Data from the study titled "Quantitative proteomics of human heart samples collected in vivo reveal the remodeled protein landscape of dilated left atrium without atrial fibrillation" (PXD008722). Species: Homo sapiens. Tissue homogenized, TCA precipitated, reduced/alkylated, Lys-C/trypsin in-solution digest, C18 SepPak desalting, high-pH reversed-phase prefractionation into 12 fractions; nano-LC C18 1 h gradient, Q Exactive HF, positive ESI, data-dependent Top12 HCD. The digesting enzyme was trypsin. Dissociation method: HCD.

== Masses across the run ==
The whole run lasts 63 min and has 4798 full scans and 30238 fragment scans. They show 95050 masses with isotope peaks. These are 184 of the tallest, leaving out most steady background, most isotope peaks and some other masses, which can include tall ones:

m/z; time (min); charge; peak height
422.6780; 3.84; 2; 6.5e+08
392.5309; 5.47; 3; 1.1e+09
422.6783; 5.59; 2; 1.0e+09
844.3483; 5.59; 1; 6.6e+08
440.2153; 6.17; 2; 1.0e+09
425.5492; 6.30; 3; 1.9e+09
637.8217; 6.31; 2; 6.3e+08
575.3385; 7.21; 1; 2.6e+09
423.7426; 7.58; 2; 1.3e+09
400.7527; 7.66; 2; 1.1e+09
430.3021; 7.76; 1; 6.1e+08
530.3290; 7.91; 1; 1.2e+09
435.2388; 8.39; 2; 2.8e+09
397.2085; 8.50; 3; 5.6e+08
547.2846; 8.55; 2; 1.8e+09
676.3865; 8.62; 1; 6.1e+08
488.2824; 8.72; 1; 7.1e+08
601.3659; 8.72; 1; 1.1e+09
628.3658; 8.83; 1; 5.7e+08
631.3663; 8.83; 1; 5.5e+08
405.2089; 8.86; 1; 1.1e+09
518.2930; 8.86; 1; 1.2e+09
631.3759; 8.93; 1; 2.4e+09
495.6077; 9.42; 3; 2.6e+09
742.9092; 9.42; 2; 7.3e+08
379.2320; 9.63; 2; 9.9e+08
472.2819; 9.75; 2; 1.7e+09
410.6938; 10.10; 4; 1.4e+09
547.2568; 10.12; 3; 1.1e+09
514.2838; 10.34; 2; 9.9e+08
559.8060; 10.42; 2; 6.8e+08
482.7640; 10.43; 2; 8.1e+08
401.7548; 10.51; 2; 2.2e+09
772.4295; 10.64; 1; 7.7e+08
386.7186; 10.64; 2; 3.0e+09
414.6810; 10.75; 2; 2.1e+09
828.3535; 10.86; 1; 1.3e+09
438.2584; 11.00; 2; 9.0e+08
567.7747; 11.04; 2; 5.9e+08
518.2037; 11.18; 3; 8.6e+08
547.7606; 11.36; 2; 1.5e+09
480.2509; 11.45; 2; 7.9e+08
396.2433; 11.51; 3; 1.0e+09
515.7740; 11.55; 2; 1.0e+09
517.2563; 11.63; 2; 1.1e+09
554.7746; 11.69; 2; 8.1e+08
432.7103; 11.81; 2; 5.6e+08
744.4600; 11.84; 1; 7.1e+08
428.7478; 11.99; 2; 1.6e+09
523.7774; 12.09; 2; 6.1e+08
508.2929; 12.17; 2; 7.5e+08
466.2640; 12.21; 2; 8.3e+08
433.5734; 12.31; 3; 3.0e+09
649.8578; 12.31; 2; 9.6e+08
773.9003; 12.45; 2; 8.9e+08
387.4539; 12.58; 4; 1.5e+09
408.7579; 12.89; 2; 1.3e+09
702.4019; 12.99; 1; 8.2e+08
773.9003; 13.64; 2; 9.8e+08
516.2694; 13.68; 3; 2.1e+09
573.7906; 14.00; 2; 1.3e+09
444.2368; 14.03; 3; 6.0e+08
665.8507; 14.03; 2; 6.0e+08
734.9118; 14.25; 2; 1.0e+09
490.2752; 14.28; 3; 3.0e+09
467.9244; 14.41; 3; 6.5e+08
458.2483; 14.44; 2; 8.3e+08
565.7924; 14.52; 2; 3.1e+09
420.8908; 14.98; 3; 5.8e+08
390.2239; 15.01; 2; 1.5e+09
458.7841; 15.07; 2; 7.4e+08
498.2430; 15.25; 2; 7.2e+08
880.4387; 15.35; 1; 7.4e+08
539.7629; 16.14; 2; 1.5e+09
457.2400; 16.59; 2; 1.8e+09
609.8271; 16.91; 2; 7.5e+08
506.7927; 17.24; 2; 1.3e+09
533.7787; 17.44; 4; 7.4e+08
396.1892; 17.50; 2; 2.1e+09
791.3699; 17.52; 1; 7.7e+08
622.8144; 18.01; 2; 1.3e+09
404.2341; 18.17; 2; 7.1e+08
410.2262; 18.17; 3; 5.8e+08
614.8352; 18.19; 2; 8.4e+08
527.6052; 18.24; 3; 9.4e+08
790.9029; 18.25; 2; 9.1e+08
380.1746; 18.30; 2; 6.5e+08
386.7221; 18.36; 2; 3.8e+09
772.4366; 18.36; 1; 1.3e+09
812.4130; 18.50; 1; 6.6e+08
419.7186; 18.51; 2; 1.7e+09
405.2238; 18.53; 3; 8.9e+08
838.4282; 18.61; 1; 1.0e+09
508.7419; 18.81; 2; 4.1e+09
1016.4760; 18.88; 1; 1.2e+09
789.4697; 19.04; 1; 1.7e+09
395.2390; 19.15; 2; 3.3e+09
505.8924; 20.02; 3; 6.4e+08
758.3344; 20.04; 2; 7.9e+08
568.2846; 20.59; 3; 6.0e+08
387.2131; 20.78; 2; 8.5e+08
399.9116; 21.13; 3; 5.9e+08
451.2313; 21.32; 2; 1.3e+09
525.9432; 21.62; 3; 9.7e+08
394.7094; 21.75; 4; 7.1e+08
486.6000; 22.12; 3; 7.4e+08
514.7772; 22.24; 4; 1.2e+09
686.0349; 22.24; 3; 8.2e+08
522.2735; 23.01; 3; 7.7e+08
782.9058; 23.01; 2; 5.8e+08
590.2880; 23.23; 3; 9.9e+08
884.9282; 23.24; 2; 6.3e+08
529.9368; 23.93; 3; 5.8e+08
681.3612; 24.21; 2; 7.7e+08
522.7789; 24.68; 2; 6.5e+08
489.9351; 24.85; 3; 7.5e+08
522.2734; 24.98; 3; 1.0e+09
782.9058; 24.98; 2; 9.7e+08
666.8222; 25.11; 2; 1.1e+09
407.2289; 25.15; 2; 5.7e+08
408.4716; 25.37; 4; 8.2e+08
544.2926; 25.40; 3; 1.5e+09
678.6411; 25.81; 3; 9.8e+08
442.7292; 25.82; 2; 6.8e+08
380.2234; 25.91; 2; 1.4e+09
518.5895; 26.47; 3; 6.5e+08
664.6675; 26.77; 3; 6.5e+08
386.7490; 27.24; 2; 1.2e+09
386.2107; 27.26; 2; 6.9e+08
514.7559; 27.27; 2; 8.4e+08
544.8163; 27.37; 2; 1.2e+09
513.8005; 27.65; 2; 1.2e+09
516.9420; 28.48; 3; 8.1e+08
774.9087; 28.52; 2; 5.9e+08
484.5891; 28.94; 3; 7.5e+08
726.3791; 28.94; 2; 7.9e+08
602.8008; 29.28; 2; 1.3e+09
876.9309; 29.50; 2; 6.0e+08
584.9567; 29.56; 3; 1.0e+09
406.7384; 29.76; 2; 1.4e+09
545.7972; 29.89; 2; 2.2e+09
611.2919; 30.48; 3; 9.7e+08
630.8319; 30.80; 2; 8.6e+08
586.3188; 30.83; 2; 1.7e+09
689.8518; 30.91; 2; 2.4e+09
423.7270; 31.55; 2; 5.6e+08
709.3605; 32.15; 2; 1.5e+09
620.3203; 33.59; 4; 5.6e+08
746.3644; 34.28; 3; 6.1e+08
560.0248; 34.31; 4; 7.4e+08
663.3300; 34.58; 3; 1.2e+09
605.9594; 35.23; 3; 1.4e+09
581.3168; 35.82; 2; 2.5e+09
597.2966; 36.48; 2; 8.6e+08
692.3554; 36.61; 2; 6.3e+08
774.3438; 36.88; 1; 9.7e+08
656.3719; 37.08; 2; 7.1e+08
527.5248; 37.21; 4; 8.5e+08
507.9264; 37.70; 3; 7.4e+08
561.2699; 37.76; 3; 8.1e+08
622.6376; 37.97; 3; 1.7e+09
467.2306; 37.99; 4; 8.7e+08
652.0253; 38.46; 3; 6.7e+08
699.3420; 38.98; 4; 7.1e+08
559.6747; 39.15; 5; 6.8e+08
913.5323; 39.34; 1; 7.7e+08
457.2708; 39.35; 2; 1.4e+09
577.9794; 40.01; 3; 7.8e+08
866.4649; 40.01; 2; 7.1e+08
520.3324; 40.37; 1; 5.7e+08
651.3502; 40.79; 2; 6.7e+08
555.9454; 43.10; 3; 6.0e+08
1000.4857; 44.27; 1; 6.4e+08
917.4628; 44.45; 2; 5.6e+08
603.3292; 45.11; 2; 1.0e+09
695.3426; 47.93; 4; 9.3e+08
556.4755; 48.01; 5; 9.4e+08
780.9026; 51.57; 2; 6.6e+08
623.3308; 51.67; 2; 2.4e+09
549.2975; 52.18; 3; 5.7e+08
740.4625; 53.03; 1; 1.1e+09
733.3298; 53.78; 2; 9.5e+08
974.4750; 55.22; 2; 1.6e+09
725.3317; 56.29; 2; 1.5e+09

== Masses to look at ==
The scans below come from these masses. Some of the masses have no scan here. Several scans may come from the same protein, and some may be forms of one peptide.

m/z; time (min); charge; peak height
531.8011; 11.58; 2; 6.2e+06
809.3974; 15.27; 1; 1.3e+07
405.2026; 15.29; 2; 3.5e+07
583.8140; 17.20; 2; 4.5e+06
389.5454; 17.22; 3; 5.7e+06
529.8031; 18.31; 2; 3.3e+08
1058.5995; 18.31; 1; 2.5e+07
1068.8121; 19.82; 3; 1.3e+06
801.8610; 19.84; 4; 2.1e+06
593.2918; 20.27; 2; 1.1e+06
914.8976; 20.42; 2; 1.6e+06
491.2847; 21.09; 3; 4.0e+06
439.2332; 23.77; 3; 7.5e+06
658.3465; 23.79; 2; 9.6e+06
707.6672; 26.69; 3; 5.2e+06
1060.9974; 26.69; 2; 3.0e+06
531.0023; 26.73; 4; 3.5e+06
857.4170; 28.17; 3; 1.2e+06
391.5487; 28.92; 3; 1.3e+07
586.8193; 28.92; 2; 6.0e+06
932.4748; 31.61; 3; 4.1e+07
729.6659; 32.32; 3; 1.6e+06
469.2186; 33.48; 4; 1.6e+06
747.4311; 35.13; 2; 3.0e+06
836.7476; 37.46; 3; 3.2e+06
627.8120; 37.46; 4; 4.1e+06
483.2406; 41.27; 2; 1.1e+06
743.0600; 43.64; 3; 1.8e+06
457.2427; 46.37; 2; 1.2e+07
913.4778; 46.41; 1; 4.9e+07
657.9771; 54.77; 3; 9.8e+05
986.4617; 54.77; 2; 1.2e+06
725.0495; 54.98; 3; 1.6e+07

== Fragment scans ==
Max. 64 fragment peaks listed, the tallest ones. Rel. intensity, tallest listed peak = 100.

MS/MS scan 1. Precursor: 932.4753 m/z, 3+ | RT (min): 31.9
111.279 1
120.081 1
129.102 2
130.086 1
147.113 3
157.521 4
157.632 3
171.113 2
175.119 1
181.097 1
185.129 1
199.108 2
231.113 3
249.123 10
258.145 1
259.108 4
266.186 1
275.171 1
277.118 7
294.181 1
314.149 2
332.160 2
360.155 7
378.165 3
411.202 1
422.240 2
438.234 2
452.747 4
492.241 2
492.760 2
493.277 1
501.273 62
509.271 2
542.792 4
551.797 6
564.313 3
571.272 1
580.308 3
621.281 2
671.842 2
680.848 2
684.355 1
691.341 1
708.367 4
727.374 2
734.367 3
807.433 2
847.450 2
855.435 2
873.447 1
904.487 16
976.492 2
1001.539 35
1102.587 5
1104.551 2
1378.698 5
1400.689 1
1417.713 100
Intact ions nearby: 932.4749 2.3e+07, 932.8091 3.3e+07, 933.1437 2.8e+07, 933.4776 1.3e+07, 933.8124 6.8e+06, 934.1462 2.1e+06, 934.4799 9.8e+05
Top hit: unassigned

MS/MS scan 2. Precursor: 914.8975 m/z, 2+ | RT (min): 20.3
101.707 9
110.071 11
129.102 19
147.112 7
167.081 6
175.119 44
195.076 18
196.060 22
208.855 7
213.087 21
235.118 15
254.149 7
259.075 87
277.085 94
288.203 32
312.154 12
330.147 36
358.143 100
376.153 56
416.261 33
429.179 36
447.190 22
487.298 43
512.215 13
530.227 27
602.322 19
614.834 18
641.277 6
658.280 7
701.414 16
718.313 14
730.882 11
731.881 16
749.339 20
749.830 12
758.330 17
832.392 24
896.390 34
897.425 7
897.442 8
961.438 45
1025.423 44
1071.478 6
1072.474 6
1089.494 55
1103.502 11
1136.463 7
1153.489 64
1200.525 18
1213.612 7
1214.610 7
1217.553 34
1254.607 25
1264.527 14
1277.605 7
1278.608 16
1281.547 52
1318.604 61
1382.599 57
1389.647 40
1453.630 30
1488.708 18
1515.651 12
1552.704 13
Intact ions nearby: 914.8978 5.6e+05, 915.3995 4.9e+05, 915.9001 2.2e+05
Top hit: EM(ox)VATQQEMM(diox)DAQLR (45%); alternatively EM(ox)VATQQEM(diox)MDAQLR (45%)
Too few site-determining ions to place the modification firmly.
Protein: NADH dehydrogenase [ubiquinone] 1 beta subcomplex subunit 7 (NDUFB7, P17568)
Peak identities, assuming the first:
175.12	y1
288.20	y2
416.26	y3
487.30	y4
602.32	y5
896.39	y7
1025.42	y8
1153.49	y9
1281.55	y10
641.28	y10^2
1382.60	y11
1453.63	y12
1552.70	y13
277.09	b2
376.15	b3
447.19	b4
1136.46	y9-17
1264.53	y10-17
718.31	y12-18^2
213.09	b2-64
259.08	b2-18
312.15	b3-64
358.14	b3-18
429.18	b4-18
530.23	b5-18
658.28	b6-18

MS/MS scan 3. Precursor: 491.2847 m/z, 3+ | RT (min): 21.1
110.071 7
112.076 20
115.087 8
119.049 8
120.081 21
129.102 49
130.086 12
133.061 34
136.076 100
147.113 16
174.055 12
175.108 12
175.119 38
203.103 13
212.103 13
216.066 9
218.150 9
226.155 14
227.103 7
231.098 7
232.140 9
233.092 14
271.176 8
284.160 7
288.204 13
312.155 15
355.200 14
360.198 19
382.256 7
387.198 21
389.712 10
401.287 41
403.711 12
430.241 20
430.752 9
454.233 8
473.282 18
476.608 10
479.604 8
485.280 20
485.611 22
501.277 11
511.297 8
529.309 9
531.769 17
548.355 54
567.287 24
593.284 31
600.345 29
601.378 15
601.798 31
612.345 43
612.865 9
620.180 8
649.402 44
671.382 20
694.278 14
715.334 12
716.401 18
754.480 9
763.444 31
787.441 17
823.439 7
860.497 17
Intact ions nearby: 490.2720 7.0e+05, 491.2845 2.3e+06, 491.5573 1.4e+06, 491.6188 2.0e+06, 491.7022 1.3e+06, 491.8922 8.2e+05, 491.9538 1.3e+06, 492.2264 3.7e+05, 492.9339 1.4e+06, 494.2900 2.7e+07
Top hit: TERPKPNTFIIR (99%)
Protein: RAC-gamma serine/threonine-protein kinase (AKT3, Q9Y243)
Peak identities:
175.12	y1
288.20	y2
401.29	y3
548.36	y4
649.40	y5
763.44	y6
860.50	y7
430.75	y7^2
231.10	b2
387.20	b3
612.35	b5
355.20	b6^2
823.44	b7
271.18	y2-17
612.87	y10-17^2
403.71	b7-17^2
454.23	b8-17^2
203.10	a2
485.28	p-18^3
485.61	p-17^3
382.26	internal-RPK
511.30	internal-ERPK
120.08	imm. F

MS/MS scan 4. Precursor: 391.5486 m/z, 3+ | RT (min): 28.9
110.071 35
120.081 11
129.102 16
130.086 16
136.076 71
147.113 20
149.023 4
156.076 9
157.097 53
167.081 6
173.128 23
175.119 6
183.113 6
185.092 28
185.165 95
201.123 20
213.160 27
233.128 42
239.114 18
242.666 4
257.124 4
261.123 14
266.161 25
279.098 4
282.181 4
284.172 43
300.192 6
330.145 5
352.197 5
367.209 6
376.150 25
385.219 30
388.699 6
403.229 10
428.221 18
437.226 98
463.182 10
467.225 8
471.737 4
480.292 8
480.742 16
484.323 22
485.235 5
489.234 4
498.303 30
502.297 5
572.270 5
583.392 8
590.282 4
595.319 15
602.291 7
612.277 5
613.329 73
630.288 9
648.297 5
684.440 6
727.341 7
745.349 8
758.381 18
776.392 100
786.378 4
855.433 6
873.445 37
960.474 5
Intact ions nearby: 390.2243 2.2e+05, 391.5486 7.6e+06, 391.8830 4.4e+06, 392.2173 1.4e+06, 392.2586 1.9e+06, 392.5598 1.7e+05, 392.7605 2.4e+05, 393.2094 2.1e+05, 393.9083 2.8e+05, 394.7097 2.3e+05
Top hit: VLSPYDLTHK (99%)
Protein: Large ribosomal subunit protein uL16m (MRPL16, Q9NX20)
Peak identities:
147.11	y1
284.17	y2
385.22	y3
498.30	y4
613.33	y5
776.39	y6
388.70	y6^2
873.45	y7
437.23	y7^2
960.47	y8
480.74	y8^2
213.16	b2
300.19	b3
129.10	y1-18
130.09	y1-17
266.16	y2-18
367.21	y3-18
480.29	y4-18
595.32	y5-18
758.38	y6-18
855.43	y7-18
428.22	y7-18^2
471.74	y8-18^2
282.18	b3-18
185.17	a2
157.10	internal-SP-28
167.08	internal-SP-18
173.13	internal-LS-28
183.11	internal-LS-18
185.09	internal-SP
201.12	internal-LS
233.13	internal-PY-28
239.11	internal-TH
261.12	internal-PY
279.10	internal-YD
352.20	internal-LTH
376.15	internal-PYD
463.18	internal-SPYD
467.23	internal-DLTH
489.23	internal-PYDL
590.28	internal-PYDLT
727.34	internal-PYDLTH
110.07	imm. H
136.08	imm. Y

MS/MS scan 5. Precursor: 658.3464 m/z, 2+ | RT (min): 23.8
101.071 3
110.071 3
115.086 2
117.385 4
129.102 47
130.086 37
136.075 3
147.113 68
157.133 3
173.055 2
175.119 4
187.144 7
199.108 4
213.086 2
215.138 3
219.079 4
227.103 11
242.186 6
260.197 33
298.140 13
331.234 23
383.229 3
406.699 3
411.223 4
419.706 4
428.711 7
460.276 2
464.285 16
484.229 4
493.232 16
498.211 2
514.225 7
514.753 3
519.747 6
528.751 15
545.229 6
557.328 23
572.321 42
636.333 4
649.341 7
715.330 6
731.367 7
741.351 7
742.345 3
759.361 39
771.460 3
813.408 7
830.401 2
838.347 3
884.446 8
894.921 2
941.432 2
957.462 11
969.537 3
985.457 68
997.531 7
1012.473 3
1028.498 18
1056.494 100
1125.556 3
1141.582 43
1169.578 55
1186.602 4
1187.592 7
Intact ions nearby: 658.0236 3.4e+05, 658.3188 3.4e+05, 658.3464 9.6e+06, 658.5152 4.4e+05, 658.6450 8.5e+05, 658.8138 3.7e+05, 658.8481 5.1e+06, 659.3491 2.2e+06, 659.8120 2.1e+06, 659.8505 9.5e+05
Top hit: GDTDRLTPEALK (99%)
Protein: Arpin (ARPIN, Q7Z6K5)
Peak identities:
147.11	y1
260.20	y2
331.23	y3
460.28	y4
557.33	y5
771.46	y7
464.29	y8^2
572.32	y10^2
173.06	b2
545.23	b5
759.36	b7
428.71	b8^2
985.46	b9
493.23	b9^2
1056.49	b10
528.75	b10^2
1169.58	b11
129.10	y1-18
130.09	y1-17
242.19	y2-18
741.35	b7-18
419.71	b8-18^2
484.23	b9-18^2
519.75	b10-18^2
731.37	a7
957.46	a9
1028.50	a10
1141.58	a11
649.34	p-18^2
187.14	internal-LT-28
199.11	internal-TP
215.14	internal-LT
227.10	internal-PE
298.14	internal-PEA
411.22	internal-PEAL

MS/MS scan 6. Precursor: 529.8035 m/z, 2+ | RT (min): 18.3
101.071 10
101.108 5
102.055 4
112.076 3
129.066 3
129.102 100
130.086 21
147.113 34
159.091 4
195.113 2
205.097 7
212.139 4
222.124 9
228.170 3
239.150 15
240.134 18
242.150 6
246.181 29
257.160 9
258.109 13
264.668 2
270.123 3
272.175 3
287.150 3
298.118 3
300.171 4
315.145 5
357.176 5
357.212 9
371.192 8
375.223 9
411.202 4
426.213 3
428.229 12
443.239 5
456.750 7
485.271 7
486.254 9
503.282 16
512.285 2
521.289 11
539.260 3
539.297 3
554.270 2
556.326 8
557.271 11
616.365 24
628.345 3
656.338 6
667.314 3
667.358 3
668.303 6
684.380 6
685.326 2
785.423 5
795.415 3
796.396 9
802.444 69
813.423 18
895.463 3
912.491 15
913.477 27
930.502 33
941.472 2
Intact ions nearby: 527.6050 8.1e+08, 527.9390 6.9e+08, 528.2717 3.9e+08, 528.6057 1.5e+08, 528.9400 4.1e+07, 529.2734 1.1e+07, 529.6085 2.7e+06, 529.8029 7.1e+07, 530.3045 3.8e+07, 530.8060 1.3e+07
Top hit: KQWLQEVK (99%)
Protein: Aspartate aminotransferase, mitochondrial (GOT2, P00505)
Peak identities:
147.11	y1
246.18	y2
375.22	y3
503.28	y4
616.37	y5
802.44	y6
930.50	y7
257.16	b2
443.24	b3
556.33	b4
684.38	b5
813.42	b6
912.49	b7
456.75	b7^2
129.10	y1-18
130.09	y1-17
228.17	y2-18
357.21	y3-18
485.27	y4-18
486.25	y4-17
300.17	y5-17^2
785.42	y6-17
913.48	y7-17
239.15	b2-18
240.13	b2-17
426.21	b3-17
539.30	b4-17
667.36	b5-17
795.42	b6-18
796.40	b6-17
895.46	b7-17
101.11	a1
521.29	p-17^2
242.15	internal-LQ
258.11	internal-QE
287.15	internal-QW-28
315.15	internal-QW
357.18	internal-QEV
371.19	internal-LQE
428.23	internal-QWL
557.27	internal-WLQE
101.07	imm. Q
102.06	imm. E
159.09	imm. W

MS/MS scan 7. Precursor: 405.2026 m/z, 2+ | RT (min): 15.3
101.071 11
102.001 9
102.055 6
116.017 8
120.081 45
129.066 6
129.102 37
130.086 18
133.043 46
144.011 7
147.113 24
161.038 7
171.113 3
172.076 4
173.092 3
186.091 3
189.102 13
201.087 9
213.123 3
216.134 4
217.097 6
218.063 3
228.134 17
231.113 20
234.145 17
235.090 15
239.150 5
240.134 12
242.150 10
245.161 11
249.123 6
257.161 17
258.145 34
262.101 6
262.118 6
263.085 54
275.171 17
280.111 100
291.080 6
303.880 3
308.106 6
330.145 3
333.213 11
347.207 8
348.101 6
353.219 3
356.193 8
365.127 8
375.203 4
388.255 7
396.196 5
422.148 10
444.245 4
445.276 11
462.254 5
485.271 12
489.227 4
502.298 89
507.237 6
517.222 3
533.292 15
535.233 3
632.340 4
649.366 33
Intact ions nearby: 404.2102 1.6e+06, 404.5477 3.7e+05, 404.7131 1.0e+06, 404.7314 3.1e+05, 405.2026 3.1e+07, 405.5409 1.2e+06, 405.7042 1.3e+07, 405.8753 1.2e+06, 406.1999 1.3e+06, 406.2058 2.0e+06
Top hit: C(cam)FGGLQK (99%)
Protein: S-formylglutathione hydrolase (ESD, P10768)
Peak identities:
147.11	y1
275.17	y2
388.26	y3
445.28	y4
502.30	y5
649.37	y6
308.11	b2
365.13	b3
422.15	b4
535.23	b5
129.10	y1-18
130.09	y1-17
257.16	y2-18
258.15	y2-17
485.27	y5-17
632.34	y6-17
517.22	b5-18
133.04	a1
280.11	a2
507.24	a5
396.20	p-18^2
171.11	internal-GL
228.13	internal-GGL
242.15	internal-LQ
262.12	internal-FGG
356.19	internal-GGLQ
375.20	internal-FGGL
101.07	imm. Q
120.08	imm. F

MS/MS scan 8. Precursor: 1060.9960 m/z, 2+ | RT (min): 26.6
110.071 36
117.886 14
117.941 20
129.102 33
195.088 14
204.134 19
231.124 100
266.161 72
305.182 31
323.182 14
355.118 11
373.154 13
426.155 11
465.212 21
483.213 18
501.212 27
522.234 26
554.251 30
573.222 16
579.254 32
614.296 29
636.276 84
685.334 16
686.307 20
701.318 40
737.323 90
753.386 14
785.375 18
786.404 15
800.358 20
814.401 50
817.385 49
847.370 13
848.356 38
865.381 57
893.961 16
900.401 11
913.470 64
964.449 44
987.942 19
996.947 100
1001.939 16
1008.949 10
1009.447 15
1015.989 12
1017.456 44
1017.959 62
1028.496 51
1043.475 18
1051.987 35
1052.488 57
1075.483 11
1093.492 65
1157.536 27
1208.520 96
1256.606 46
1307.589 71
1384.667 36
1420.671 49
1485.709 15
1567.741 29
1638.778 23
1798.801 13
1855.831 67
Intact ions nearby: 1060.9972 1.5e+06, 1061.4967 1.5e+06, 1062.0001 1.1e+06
Top hit: KHGC(cam)AFLVDEVQTGGGC(cam)TGK (99%)
Protein: 4-aminobutyrate aminotransferase, mitochondrial (ABAT, P80404)
Peak identities:
204.13	y2
305.18	y3
465.21	y4
522.23	y5
579.25	y6
636.28	y7
737.32	y8
865.38	y9
964.45	y10
1093.49	y11
1208.52	y12
1307.59	y13
1420.67	y14
1567.74	y15
1638.78	y16
1798.80	y17
1855.83	y18
996.95	y19^2
266.16	b2
323.18	b3
483.21	b4
554.25	b5
701.32	b6
814.40	b7
913.47	b8
1028.50	b9
1157.54	b10
1256.61	b11
1384.67	b12
1485.71	b13
987.94	b19^2
129.10	y1-18
847.37	y9-18
848.36	y9-17
1075.48	y11-18
900.40	b17-17^2
786.40	a7
1051.99	p-18^2
1052.49	p-17^2
195.09	internal-HG
355.12	internal-HGC(cam)
426.16	internal-HGC(cam)A
110.07	imm. H

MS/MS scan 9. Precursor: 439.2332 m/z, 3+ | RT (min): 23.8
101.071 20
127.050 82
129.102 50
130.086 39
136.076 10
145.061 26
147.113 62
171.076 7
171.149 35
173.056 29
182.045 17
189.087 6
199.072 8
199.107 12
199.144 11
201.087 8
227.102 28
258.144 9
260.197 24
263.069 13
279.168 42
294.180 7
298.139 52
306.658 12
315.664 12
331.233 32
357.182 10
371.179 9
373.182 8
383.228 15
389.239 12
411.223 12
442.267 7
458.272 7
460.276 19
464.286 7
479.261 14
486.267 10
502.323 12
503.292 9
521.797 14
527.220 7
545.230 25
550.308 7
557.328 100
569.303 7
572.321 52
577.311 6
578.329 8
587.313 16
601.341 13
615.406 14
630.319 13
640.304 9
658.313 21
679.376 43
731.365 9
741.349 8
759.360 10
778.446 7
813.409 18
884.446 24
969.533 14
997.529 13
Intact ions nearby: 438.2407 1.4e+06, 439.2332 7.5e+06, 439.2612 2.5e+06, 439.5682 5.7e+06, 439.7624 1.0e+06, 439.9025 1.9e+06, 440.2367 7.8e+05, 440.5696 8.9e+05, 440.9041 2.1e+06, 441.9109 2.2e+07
Same neutral mass as scan 5, in a different charge state and at about the same time. Recurring here: scan 5's b7, y1, y2, y3, y4, y5, y8^2 and y10^2.
Top hit: GDTDRLTPEALK (99%)
Protein: Arpin (ARPIN, Q7Z6K5)
Peak identities:
147.11	y1
260.20	y2
331.23	y3
460.28	y4
557.33	y5
279.17	y5^2
464.29	y8^2
521.80	y9^2
572.32	y10^2
173.06	b2
545.23	b5
658.31	b6
759.36	b7
129.10	y1-18
130.09	y1-17
442.27	y4-18
527.22	b5-18
640.30	b6-18
741.35	b7-18
371.18	b7-18^2
145.06	a2
630.32	a6
731.37	a7
199.11	internal-TP
201.09	internal-EA
227.10	internal-PE
298.14	internal-PEA
373.18	internal-TDR
411.22	internal-PEAL
486.27	internal-TDRL
Probably co-isolated: VVTVGQFK (2+), giving b2 199.14, y2 294.18, y4 479.26, y5 578.33, y6 679.38, y7 778.45

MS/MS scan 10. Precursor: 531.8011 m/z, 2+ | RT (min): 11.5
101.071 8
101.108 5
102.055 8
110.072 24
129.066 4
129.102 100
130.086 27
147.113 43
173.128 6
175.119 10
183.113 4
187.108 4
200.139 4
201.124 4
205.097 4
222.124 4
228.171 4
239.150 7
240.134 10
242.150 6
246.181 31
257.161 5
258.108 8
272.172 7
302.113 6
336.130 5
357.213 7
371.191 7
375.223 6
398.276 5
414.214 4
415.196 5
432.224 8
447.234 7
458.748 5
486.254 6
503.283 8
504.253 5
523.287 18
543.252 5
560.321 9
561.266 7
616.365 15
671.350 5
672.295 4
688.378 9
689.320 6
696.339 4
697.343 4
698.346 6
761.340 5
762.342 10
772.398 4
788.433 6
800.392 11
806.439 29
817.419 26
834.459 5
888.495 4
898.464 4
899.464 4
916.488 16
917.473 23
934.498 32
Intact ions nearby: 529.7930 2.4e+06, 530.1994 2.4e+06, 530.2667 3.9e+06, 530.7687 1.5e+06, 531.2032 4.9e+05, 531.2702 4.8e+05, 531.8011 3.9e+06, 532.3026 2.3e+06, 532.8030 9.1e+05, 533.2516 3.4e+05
Against scan 6, this peptide measures about 4.00 Da heavier. The peaks in common include scan 6's b2, y1, y2, y3, y4 and y5. Shifted by that mass: scan 6's b3 to 447.23, b4 to 560.32, b5 to 688.38, b6 to 817.42, b7 to 916.49.
Top hit: KQW(kyn)LQEVK (90%)
Protein: Aspartate aminotransferase, mitochondrial (GOT2, P00505)
Peak identities:
147.11	y1
246.18	y2
375.22	y3
503.28	y4
616.37	y5
806.44	y6
934.50	y7
257.16	b2
447.23	b3
560.32	b4
688.38	b5
817.42	b6
916.49	b7
458.75	b7^2
129.10	y1-18
130.09	y1-17
228.17	y2-18
357.21	y3-18
486.25	y4-17
788.43	y6-18
917.47	y7-17
239.15	b2-18
240.13	b2-17
671.35	b5-17
800.39	b6-17
899.46	b7-17
101.11	a1
888.50	a7
523.29	p-17^2
242.15	internal-LQ
258.11	internal-QE
371.19	internal-LQE
432.22	internal-QW(kyn)L
561.27	internal-W(kyn)LQE
101.07	imm. Q
102.06	imm. E

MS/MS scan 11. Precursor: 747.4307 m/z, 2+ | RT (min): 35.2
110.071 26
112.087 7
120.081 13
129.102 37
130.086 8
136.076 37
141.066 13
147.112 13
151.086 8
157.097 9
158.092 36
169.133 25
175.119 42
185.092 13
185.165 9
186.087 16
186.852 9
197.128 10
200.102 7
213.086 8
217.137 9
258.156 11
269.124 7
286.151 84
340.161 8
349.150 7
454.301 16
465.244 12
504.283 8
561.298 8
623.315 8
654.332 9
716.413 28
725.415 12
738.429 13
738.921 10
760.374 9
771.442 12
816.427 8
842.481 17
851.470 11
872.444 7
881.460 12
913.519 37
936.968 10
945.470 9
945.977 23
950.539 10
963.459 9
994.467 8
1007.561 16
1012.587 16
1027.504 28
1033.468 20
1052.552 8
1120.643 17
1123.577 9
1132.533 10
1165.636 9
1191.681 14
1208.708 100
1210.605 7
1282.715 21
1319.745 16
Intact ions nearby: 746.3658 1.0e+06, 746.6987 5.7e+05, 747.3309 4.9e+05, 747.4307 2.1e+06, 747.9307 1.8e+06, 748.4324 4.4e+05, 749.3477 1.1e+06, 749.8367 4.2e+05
Top hit: (fo)-TRPVVAAGAVGLAQR (60%); alternatively T(fo)RPVVAAGAVGLAQR (20%)
Too few site-determining ions to place the modification firmly.
Protein: Medium-chain specific acyl-CoA dehydrogenase, mitochondrial (ACADM, P11310), if the peptide is right
Peak identities, assuming the first:
175.12	y1
771.44	y8
842.48	y9
913.52	y10
1012.59	y11
1208.71	y13
286.15	b2
851.47	b9
950.54	b10
1007.56	b11
504.28	b11^2
1120.64	b12
1191.68	b13
1319.75	b14
158.09	y1-17
269.12	b2-17
465.24	b4-17
258.16	a2
738.43	p-18^2
738.92	p-17^2
129.10	internal-VG-28
157.10	internal-VG
169.13	internal-PV-28
197.13	internal-PV
200.10	internal-AQ
112.09	imm. R-17

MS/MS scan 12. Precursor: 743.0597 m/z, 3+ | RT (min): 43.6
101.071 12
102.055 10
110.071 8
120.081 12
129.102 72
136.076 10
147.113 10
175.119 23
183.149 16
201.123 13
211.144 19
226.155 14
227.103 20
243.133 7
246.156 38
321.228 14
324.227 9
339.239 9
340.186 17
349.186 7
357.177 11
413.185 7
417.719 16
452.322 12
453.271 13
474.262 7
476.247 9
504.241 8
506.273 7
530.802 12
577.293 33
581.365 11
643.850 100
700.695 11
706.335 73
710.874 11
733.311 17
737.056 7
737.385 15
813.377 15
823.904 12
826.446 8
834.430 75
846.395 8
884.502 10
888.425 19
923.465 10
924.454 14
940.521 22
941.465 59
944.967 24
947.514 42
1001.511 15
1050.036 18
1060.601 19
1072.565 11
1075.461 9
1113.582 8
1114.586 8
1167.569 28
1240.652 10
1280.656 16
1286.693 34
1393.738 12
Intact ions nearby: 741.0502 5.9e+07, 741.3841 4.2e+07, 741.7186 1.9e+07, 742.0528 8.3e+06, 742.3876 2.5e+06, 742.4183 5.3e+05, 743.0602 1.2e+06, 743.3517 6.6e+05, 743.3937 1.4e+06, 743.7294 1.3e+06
Top hit: KPLLEMNDPELLKETTEAR (99%)
Protein: Ribosome-releasing factor 2, mitochondrial (GFM2, Q969S9)
Peak identities:
175.12	y1
246.16	y2
476.25	y4
577.29	y5
706.34	y6
834.43	y7
417.72	y7^2
947.51	y8
474.26	y8^2
1060.60	y9
530.80	y9^2
1286.69	y11
643.85	y11^2
823.90	y14^2
888.43	y15^2
944.97	y16^2
1001.51	y17^2
1050.04	y18^2
226.16	b2
339.24	b3
452.32	b4
581.37	b5
826.45	b7
1167.57	b10
1280.66	b11
1393.74	b12
321.23	b3-18
923.47	b8-18
924.45	b8-17
737.06	p-18^3
737.39	p-17^3
183.15	internal-PL-28
211.14	internal-PL
227.10	internal-PE
243.13	internal-LE
324.23	internal-PLL
340.19	internal-PEL
453.27	internal-PLLE
102.06	imm. E

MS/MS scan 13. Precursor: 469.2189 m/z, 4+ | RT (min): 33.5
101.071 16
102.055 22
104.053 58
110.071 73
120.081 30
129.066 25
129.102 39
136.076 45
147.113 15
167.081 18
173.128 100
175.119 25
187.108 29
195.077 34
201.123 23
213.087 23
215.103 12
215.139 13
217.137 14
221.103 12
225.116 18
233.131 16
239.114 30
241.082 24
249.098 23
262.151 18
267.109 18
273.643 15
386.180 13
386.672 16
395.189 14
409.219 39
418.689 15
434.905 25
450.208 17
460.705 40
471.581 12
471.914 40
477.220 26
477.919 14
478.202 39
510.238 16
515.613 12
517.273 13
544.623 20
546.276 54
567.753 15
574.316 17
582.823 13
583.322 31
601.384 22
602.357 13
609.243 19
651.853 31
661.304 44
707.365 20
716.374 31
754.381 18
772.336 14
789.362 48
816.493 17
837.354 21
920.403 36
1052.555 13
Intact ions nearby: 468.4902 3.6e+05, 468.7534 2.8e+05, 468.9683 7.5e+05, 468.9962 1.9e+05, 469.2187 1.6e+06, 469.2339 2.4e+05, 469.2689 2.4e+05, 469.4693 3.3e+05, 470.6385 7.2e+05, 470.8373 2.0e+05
Top hit: QQTHMLDVMQDHFSR picked at isotope +1 (90%)
Protein: Clusterin (CLU, P10909)
Peak identities:
175.12	y1
262.15	y2
409.22	y3
546.28	y4
273.64	y4^2
661.30	y5
221.10	y5^3
789.36	y6
395.19	y6^2
920.40	y7
460.71	y7^2
510.24	y8^2
567.75	y9^2
772.34	y6-17
386.18	y6-18^2
386.67	y6-17^2
239.11	b2-18
478.20	b4-17
609.24	b5-17
837.35	b7-17
418.69	b7-18^2
101.07	a1
187.11	internal-DV-28
215.10	internal-DV
104.05	imm. M
110.07	imm. H
120.08	imm. F

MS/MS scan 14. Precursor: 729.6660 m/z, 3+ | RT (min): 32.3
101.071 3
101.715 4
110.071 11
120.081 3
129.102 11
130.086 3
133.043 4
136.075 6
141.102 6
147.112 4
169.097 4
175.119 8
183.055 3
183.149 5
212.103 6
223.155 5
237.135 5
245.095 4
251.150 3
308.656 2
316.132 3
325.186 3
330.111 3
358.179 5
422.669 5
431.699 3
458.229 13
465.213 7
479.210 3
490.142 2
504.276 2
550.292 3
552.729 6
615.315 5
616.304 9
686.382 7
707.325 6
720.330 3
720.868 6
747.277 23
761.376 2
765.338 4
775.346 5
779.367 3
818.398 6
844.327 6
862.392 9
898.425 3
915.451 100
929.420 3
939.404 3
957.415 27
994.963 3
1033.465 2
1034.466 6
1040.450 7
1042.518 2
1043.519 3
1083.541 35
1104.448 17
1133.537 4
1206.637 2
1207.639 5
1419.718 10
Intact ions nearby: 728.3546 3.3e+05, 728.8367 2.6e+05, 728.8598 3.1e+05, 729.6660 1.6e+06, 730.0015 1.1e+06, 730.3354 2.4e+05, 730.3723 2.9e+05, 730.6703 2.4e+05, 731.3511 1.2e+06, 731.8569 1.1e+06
Top hit: C(pyrocam)SVC(cam)KEPIM(ox)PAPGQEETVR (70%)
Protein: Lipoma-preferred partner (LPP, Q93052), if the peptide is right
Peak identities:
175.12	y1
504.28	y4
761.38	y6
818.40	y7
915.45	y8
458.23	y8^2
1083.54	y10
330.11	b3
490.14	b4
747.28	b6
844.33	b7
422.67	b7^2
957.42	b8
479.21	b8^2
1104.45	b9
552.73	b9^2
898.43	y8-17
939.40	b8-18
1040.45	b9-64
929.42	a8
141.10	internal-PA-28
169.10	internal-PA
245.10	internal-M(ox)P
316.13	internal-M(ox)PA
358.18	internal-PIM(ox)
101.07	imm. Q
133.04	imm. C(cam)

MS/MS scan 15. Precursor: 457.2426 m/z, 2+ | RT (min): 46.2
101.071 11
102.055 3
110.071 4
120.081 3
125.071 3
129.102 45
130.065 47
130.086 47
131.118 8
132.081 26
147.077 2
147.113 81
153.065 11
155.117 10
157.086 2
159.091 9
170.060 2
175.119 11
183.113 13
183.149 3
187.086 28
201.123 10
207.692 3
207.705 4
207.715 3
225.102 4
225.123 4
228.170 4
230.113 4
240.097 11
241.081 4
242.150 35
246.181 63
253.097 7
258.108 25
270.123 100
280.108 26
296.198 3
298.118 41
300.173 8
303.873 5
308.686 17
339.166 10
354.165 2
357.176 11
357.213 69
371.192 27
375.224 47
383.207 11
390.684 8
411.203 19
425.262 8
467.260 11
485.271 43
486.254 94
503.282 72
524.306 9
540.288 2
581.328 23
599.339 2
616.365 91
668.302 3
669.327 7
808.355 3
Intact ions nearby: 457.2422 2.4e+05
Compared with scan 6, this peptide measures about 145.12 Da lighter. Shared peaks include scan 6's y1, y2, y3, y4 and y5. Shifted by that mass: scan 6's b3 to 298.12 (b2 here), b4 to 411.20 (b3 here), b6 to 668.30 (b5 here).
Top hit: (pyro)-QWLQEVK (99%)
Protein: Aspartate aminotransferase, mitochondrial (GOT2, P00505)
Peak identities:
147.11	y1
246.18	y2
375.22	y3
503.28	y4
616.37	y5
308.69	y5^2
298.12	b2
411.20	b3
668.30	b5
129.10	y1-18
130.09	y1-17
228.17	y2-18
357.21	y3-18
485.27	y4-18
486.25	y4-17
599.34	y5-17
300.17	y5-17^2
280.11	b2-18
270.12	a2
383.21	a3
230.11	internal-QE-28
240.10	internal-QE-18
242.15	internal-LQ
258.11	internal-QE
339.17	internal-QEV-18
357.18	internal-QEV
371.19	internal-LQE
101.07	imm. Q
102.06	imm. E
159.09	imm. W

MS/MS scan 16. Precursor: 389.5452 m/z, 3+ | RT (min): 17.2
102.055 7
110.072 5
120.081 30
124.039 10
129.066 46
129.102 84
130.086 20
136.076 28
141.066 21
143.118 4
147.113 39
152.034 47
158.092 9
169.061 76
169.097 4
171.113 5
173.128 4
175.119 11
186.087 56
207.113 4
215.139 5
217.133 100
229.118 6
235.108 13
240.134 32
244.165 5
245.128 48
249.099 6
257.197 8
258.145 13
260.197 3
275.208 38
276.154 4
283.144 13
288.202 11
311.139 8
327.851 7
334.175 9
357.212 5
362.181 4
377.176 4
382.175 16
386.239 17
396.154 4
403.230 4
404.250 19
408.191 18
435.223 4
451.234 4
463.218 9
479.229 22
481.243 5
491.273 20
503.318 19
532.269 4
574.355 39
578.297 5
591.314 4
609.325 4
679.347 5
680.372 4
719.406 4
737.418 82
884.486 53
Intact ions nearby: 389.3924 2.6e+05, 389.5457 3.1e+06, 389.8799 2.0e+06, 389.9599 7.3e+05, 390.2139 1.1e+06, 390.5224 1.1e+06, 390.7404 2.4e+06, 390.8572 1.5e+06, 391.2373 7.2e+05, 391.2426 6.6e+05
Top hit: GQPFYAVEKK (99%)
Protein: Lipoma-preferred partner (LPP, Q93052)
Peak identities:
147.11	y1
275.21	y2
404.25	y3
503.32	y4
574.36	y5
737.42	y6
884.49	y7
491.27	y8^2
327.85	y8^3
186.09	b2
129.10	y1-18
130.09	y1-17
257.20	y2-18
386.24	y3-18
719.41	y6-18
169.06	b2-17
158.09	a2
143.12	internal-AV-28
171.11	internal-AV
207.11	internal-YA-28
217.13	internal-PF-28
229.12	internal-VE
235.11	internal-YA
240.13	internal-EK-18
245.13	internal-PF
258.15	internal-EK
283.14	internal-FY-28
311.14	internal-FY
334.18	internal-YAV
357.21	internal-VEK
382.18	internal-FYA
408.19	internal-PFY
463.22	internal-YAVE
479.23	internal-PFYA
481.24	internal-FYAV
578.30	internal-PFYAV
102.06	imm. E
120.08	imm. F
136.08	imm. Y

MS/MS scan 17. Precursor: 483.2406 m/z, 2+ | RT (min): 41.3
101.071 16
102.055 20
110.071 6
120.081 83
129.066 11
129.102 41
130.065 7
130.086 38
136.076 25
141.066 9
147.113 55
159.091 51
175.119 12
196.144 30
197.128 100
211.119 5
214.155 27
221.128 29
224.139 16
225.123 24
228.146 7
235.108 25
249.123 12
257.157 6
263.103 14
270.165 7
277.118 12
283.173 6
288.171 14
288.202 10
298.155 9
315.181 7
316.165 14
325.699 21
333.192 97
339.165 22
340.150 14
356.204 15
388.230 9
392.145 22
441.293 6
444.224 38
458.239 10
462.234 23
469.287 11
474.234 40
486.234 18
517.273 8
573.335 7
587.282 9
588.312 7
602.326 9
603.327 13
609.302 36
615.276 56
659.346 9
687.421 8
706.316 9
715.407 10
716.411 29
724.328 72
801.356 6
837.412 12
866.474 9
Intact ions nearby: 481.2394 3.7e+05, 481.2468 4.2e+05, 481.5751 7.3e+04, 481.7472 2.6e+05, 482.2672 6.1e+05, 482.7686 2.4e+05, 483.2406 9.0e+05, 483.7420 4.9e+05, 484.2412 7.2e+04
Top hit: QLDFEWK (99%)
Protein: 5'-AMP-activated protein kinase catalytic subunit alpha-2 (PRKAA2, P54646)
Peak identities:
147.11	y1
333.19	y2
462.23	y3
609.30	y4
724.33	y5
837.41	y6
129.10	y1-18
130.09	y1-17
315.18	y2-18
316.17	y2-17
444.22	y3-18
706.32	y5-18
224.14	b2-18
225.12	b2-17
339.17	b3-18
340.15	b3-17
486.23	b4-18
615.28	b5-18
801.36	b6-18
101.07	a1
214.16	a2
474.23	p-18^2
235.11	internal-DF-28
249.12	internal-FE-28
263.10	internal-DF
277.12	internal-FE
392.15	internal-DFE
102.06	imm. E
120.08	imm. F
159.09	imm. W

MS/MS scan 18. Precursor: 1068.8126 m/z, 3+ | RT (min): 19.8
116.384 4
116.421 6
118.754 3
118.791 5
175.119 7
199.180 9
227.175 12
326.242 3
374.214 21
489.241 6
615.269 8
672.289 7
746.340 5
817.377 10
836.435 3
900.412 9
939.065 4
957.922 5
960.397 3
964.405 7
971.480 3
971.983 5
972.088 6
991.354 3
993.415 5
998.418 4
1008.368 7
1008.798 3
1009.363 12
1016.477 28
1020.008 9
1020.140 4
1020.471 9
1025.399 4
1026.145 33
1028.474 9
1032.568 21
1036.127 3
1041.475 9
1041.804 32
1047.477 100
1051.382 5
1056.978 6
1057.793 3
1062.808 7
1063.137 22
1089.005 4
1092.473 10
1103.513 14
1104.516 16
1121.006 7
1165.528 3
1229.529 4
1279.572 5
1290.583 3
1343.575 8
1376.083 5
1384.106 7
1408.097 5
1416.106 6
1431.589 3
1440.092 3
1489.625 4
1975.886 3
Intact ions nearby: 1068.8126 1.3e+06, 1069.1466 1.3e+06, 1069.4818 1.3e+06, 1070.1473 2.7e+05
Top hit: LLVSM(ox)C(cam)QGNRDENQSINHQM(ox)AQEDAQR (90%)
Protein: Annexin A7 (ANXA7, P20073)
Peak identities:
175.12	y1
374.21	y3
489.24	y4
746.34	y6
817.38	y7
964.41	y8
1092.47	y9
1229.53	y10
615.27	y10^2
1343.58	y11
672.29	y11^2
957.92	y16^2
1440.09	y24^2
960.40	y24^3
1489.63	y25^2
993.42	y25^3
227.18	b2
326.24	b3
1290.58	b11
1975.89	b17
1056.98	b18^2
1121.01	b19^2
1416.11	b24^2
900.41	y8-64
1028.47	y9-64
1165.53	y10-64
1279.57	y11-64
1408.10	y24-64^2
1431.59	y24-17^2
199.18	a2
1047.48	p-64^3
1062.81	p-18^3
1063.14	p-17^3

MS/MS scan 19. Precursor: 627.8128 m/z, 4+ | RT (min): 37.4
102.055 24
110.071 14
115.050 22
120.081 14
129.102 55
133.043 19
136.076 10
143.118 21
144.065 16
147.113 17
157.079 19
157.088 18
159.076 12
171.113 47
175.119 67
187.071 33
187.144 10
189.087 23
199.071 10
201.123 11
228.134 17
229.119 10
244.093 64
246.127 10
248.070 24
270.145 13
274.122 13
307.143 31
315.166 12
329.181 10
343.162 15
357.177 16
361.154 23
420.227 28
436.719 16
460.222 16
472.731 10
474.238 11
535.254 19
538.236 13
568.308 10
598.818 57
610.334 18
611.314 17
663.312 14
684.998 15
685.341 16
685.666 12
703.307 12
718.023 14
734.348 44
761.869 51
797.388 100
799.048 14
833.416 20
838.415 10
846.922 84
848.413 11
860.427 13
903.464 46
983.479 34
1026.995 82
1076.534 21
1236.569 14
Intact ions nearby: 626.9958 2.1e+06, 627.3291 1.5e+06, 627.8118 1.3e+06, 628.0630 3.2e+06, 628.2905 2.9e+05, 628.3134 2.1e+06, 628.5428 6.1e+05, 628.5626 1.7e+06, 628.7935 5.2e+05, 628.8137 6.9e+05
Top hit: LGGEVSC(cam)LVAGTKC(cam)DKVAQDLC(cam)K (99%)
Protein: Electron transfer flavoprotein subunit alpha, mitochondrial (ETFA, P13804)
Peak identities:
147.11	y1
307.14	y2
420.23	y3
535.25	y4
663.31	y5
734.35	y6
833.42	y7
1076.53	y9
1236.57	y10
761.87	y13^2
797.39	y14^2
846.92	y15^2
903.46	y16^2
983.48	y17^2
1027.00	y18^2
685.00	y18^3
718.02	y19^3
799.05	y22^3
171.11	b2
228.13	b3
357.18	b4
703.31	b7
838.42	b16^2
129.10	y1-18
143.12	a2
329.18	a4
115.05	internal-GG
159.08	internal-GT
187.07	internal-GE
201.12	internal-EV-28
229.12	internal-EV
244.09	internal-QD
246.13	internal-C(cam)L-28
248.07	internal-SC(cam)
274.12	internal-C(cam)L
343.16	internal-GGEV
361.15	internal-SC(cam)L
460.22	internal-VSC(cam)L
102.06	imm. E
133.04	imm. C(cam)

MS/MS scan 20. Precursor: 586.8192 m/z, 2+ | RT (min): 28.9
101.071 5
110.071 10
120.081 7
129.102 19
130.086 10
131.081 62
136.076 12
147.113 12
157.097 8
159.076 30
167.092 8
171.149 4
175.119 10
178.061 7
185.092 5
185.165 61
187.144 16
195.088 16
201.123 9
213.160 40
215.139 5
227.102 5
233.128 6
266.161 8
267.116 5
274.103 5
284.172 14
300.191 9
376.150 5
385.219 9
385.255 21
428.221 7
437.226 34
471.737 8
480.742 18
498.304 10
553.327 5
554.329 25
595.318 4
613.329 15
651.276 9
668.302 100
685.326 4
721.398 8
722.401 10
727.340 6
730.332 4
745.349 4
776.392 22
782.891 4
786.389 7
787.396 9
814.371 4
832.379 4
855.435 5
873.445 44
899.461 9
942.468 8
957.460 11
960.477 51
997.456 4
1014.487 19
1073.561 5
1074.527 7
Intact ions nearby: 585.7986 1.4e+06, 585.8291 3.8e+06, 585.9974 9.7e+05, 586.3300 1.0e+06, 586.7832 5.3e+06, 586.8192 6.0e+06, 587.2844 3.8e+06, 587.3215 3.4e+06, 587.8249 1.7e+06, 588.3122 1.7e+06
Same neutral mass as scan 4, in a different charge state and at about the same time. Recurring here: scan 4's y3, y4, y5, y6, y7, y7^2, y8 and y8^2.
Top hit: VLSPYDLTHK (99%)
Protein: Large ribosomal subunit protein uL16m (MRPL16, Q9NX20)
Peak identities:
147.11	y1
284.17	y2
385.22	y3
498.30	y4
613.33	y5
776.39	y6
873.45	y7
437.23	y7^2
960.48	y8
480.74	y8^2
1073.56	y9
213.16	b2
300.19	b3
129.10	y1-18
130.09	y1-17
266.16	y2-18
595.32	y5-18
855.44	y7-18
428.22	y7-18^2
942.47	y8-18
471.74	y8-18^2
185.17	a2
157.10	internal-SP-28
185.09	internal-SP
187.14	internal-LT-28
201.12	internal-LS
215.14	internal-LT
376.15	internal-PYD
727.34	internal-PYDLTH
110.07	imm. H
136.08	imm. Y

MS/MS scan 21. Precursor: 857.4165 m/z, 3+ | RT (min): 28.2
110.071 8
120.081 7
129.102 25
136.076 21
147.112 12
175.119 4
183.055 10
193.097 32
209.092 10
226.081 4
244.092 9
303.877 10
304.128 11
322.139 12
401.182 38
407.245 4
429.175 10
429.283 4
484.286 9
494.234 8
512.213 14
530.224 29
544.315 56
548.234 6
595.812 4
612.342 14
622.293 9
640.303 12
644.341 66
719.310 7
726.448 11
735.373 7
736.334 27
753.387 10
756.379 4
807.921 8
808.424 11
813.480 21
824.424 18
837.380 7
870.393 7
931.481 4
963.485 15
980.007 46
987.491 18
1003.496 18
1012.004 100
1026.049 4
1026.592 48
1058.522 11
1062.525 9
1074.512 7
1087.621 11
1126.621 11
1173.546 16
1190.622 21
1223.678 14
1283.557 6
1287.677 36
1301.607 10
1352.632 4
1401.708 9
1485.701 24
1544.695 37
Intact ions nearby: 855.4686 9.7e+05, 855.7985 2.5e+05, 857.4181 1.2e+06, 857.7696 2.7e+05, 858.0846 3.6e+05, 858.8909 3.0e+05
Top hit: EPGYTPPGAGNQNPPGM(ox)YPVTGPKK (90%)
Protein: Lipoma-preferred partner (LPP, Q93052)
Peak identities:
147.11	y1
429.28	y4
726.45	y7
1190.62	y11
595.81	y11^2
1287.68	y12
644.34	y12^2
1401.71	y13
963.49	y19^2
1012.00	y20^2
1062.53	y21^2
548.23	b5
870.39	b9
1283.56	b13
129.10	y1-18
1126.62	y11-64
1223.68	y12-64
612.34	y12-64^2
756.38	y14-18^2
931.48	y19-64^2
980.01	y20-64^2
1003.50	y20-17^2
209.09	b2-18
429.18	b4-18
530.22	b5-18
304.13	internal-GYT-18
322.14	internal-GYT
494.23	internal-PPGAGN
136.08	imm. Y

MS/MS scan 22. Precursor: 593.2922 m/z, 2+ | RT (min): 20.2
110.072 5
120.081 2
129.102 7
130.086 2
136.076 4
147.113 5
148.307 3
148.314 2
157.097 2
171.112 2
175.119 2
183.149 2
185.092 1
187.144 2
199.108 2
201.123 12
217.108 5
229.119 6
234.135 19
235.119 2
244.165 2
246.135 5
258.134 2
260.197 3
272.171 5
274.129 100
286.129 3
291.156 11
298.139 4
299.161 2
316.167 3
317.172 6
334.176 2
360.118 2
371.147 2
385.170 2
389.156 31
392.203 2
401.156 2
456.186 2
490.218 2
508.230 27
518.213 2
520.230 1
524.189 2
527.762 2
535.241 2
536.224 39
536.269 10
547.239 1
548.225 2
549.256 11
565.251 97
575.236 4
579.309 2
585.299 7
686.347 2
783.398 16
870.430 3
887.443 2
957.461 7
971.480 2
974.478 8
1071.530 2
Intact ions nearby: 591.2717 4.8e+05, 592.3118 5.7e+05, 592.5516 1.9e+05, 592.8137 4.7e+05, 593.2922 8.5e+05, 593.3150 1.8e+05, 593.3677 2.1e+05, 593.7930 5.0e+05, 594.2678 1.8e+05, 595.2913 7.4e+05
Top hit: DLSSPTPSEPR (90%)
Protein: E3 ubiquitin-protein ligase PDZRN3 (PDZRN3, Q9UPQ7)
Peak identities:
175.12	y1
272.17	y2
585.30	y5
686.35	y6
783.40	y7
392.20	y7^2
870.43	y8
957.46	y9
229.12	b2
298.14	b3-18
385.17	b4-18
201.12	a2

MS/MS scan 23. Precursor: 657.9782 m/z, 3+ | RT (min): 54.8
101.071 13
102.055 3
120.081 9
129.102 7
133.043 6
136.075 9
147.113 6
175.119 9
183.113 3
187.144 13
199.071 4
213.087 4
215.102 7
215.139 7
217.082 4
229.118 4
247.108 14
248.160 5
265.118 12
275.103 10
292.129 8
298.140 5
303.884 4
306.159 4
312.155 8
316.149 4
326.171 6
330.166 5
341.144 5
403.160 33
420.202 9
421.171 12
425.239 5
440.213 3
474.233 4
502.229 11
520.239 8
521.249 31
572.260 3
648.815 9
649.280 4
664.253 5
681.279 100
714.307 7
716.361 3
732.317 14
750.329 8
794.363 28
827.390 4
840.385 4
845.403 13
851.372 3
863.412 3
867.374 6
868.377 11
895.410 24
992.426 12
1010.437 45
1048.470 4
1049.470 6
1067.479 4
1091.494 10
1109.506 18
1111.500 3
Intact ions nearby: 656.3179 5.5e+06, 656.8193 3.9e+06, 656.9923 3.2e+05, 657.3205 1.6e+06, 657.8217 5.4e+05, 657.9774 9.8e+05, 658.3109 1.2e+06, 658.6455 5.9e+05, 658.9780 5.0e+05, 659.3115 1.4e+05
Top hit: EYQVETIVDTLC(cam)TNMR (99%)
Protein: Cullin-associated NEDD8-dissociated protein 2 (CAND2, O75155)
Peak identities:
175.12	y1
306.16	y2
420.20	y3
521.25	y4
681.28	y5
341.14	y5^2
794.36	y6
895.41	y7
1010.44	y8
1109.51	y9
421.17	b3
520.24	b4
649.28	b5
750.33	b6
863.41	b7
664.25	y5-17
992.43	y8-18
1091.49	y9-18
275.10	b2-18
403.16	b3-18
502.23	b4-18
732.32	b6-18
845.40	b7-18
102.06	a1
265.12	a2
187.14	internal-TI-28
199.07	internal-DT-18
215.10	internal-VD
215.14	internal-TI
217.08	internal-DT
229.12	internal-VE
292.13	internal-YQ
298.14	internal-VDT-18
312.16	internal-VET-18
316.15	internal-VDT
330.17	internal-VET
101.07	imm. Q
133.04	imm. C(cam)
136.08	imm. Y

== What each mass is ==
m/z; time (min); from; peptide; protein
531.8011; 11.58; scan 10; KQW(kyn)LQEVK; GOT2
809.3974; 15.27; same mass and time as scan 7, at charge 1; C(cam)FGGLQK; ESD
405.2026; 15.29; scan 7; C(cam)FGGLQK; ESD
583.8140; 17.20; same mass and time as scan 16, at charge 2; GQPFYAVEKK; LPP
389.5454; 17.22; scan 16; GQPFYAVEKK; LPP
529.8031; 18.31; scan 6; KQWLQEVK; GOT2
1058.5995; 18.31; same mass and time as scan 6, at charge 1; KQWLQEVK; GOT2
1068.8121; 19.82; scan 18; LLVSM(ox)C(cam)QGNRDENQSINHQM(ox)AQEDAQR; ANXA7
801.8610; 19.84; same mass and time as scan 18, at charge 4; LLVSM(ox)C(cam)QGNRDENQSINHQM(ox)AQEDAQR; ANXA7
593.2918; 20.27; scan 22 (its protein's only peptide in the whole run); DLSSPTPSEPR; PDZRN3 (rests on one peptide)
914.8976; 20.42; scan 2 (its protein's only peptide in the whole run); EM(ox)VATQQEMM(diox)DAQLR (site uncertain); NDUFB7 (rests on one peptide)
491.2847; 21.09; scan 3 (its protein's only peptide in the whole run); TERPKPNTFIIR; AKT3 (rests on one peptide)
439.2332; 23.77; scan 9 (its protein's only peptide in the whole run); GDTDRLTPEALK; ARPIN (rests on one peptide)
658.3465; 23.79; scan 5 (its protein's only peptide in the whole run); GDTDRLTPEALK; ARPIN (rests on one peptide)
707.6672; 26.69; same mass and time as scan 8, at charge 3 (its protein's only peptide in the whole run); KHGC(cam)AFLVDEVQTGGGC(cam)TGK; ABAT (rests on one peptide)
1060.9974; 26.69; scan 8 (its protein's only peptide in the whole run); KHGC(cam)AFLVDEVQTGGGC(cam)TGK; ABAT (rests on one peptide)
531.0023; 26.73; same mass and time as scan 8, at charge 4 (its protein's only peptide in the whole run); KHGC(cam)AFLVDEVQTGGGC(cam)TGK; ABAT (rests on one peptide)
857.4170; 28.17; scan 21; EPGYTPPGAGNQNPPGM(ox)YPVTGPKK; LPP
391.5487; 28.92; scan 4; VLSPYDLTHK; MRPL16
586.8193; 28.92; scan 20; VLSPYDLTHK; MRPL16
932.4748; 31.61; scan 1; unassigned; -
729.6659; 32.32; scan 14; C(pyrocam)SVC(cam)KEPIM(ox)PAPGQEETVR (uncertain); LPP, if the peptide is right
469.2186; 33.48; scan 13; QQTHMLDVMQDHFSR picked at isotope +1; CLU
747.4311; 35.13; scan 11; (fo)-TRPVVAAGAVGLAQR (uncertain); ACADM, if the peptide is right
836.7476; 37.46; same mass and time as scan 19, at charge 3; LGGEVSC(cam)LVAGTKC(cam)DKVAQDLC(cam)K; ETFA
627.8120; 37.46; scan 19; LGGEVSC(cam)LVAGTKC(cam)DKVAQDLC(cam)K; ETFA
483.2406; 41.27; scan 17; QLDFEWK; PRKAA2
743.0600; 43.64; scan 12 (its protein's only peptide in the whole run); KPLLEMNDPELLKETTEAR; GFM2 (rests on one peptide)
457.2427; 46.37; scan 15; (pyro)-QWLQEVK; GOT2
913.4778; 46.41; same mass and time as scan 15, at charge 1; (pyro)-QWLQEVK; GOT2
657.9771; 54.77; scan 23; EYQVETIVDTLC(cam)TNMR; CAND2
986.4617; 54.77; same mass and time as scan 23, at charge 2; EYQVETIVDTLC(cam)TNMR; CAND2
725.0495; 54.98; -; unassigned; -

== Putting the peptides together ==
- Scans 6, 10 and 15: 2 peptides of Aspartate aminotransferase, mitochondrial (GOT2, P00505). These scans cover residues 338-345 of its 430 residues.
- Scans 16 and 21: 2 peptides of Lipoma-preferred partner (LPP, Q93052). These scans cover residues 329-353 and 453-462 of its 612 residues. Scan 14 may belong here too.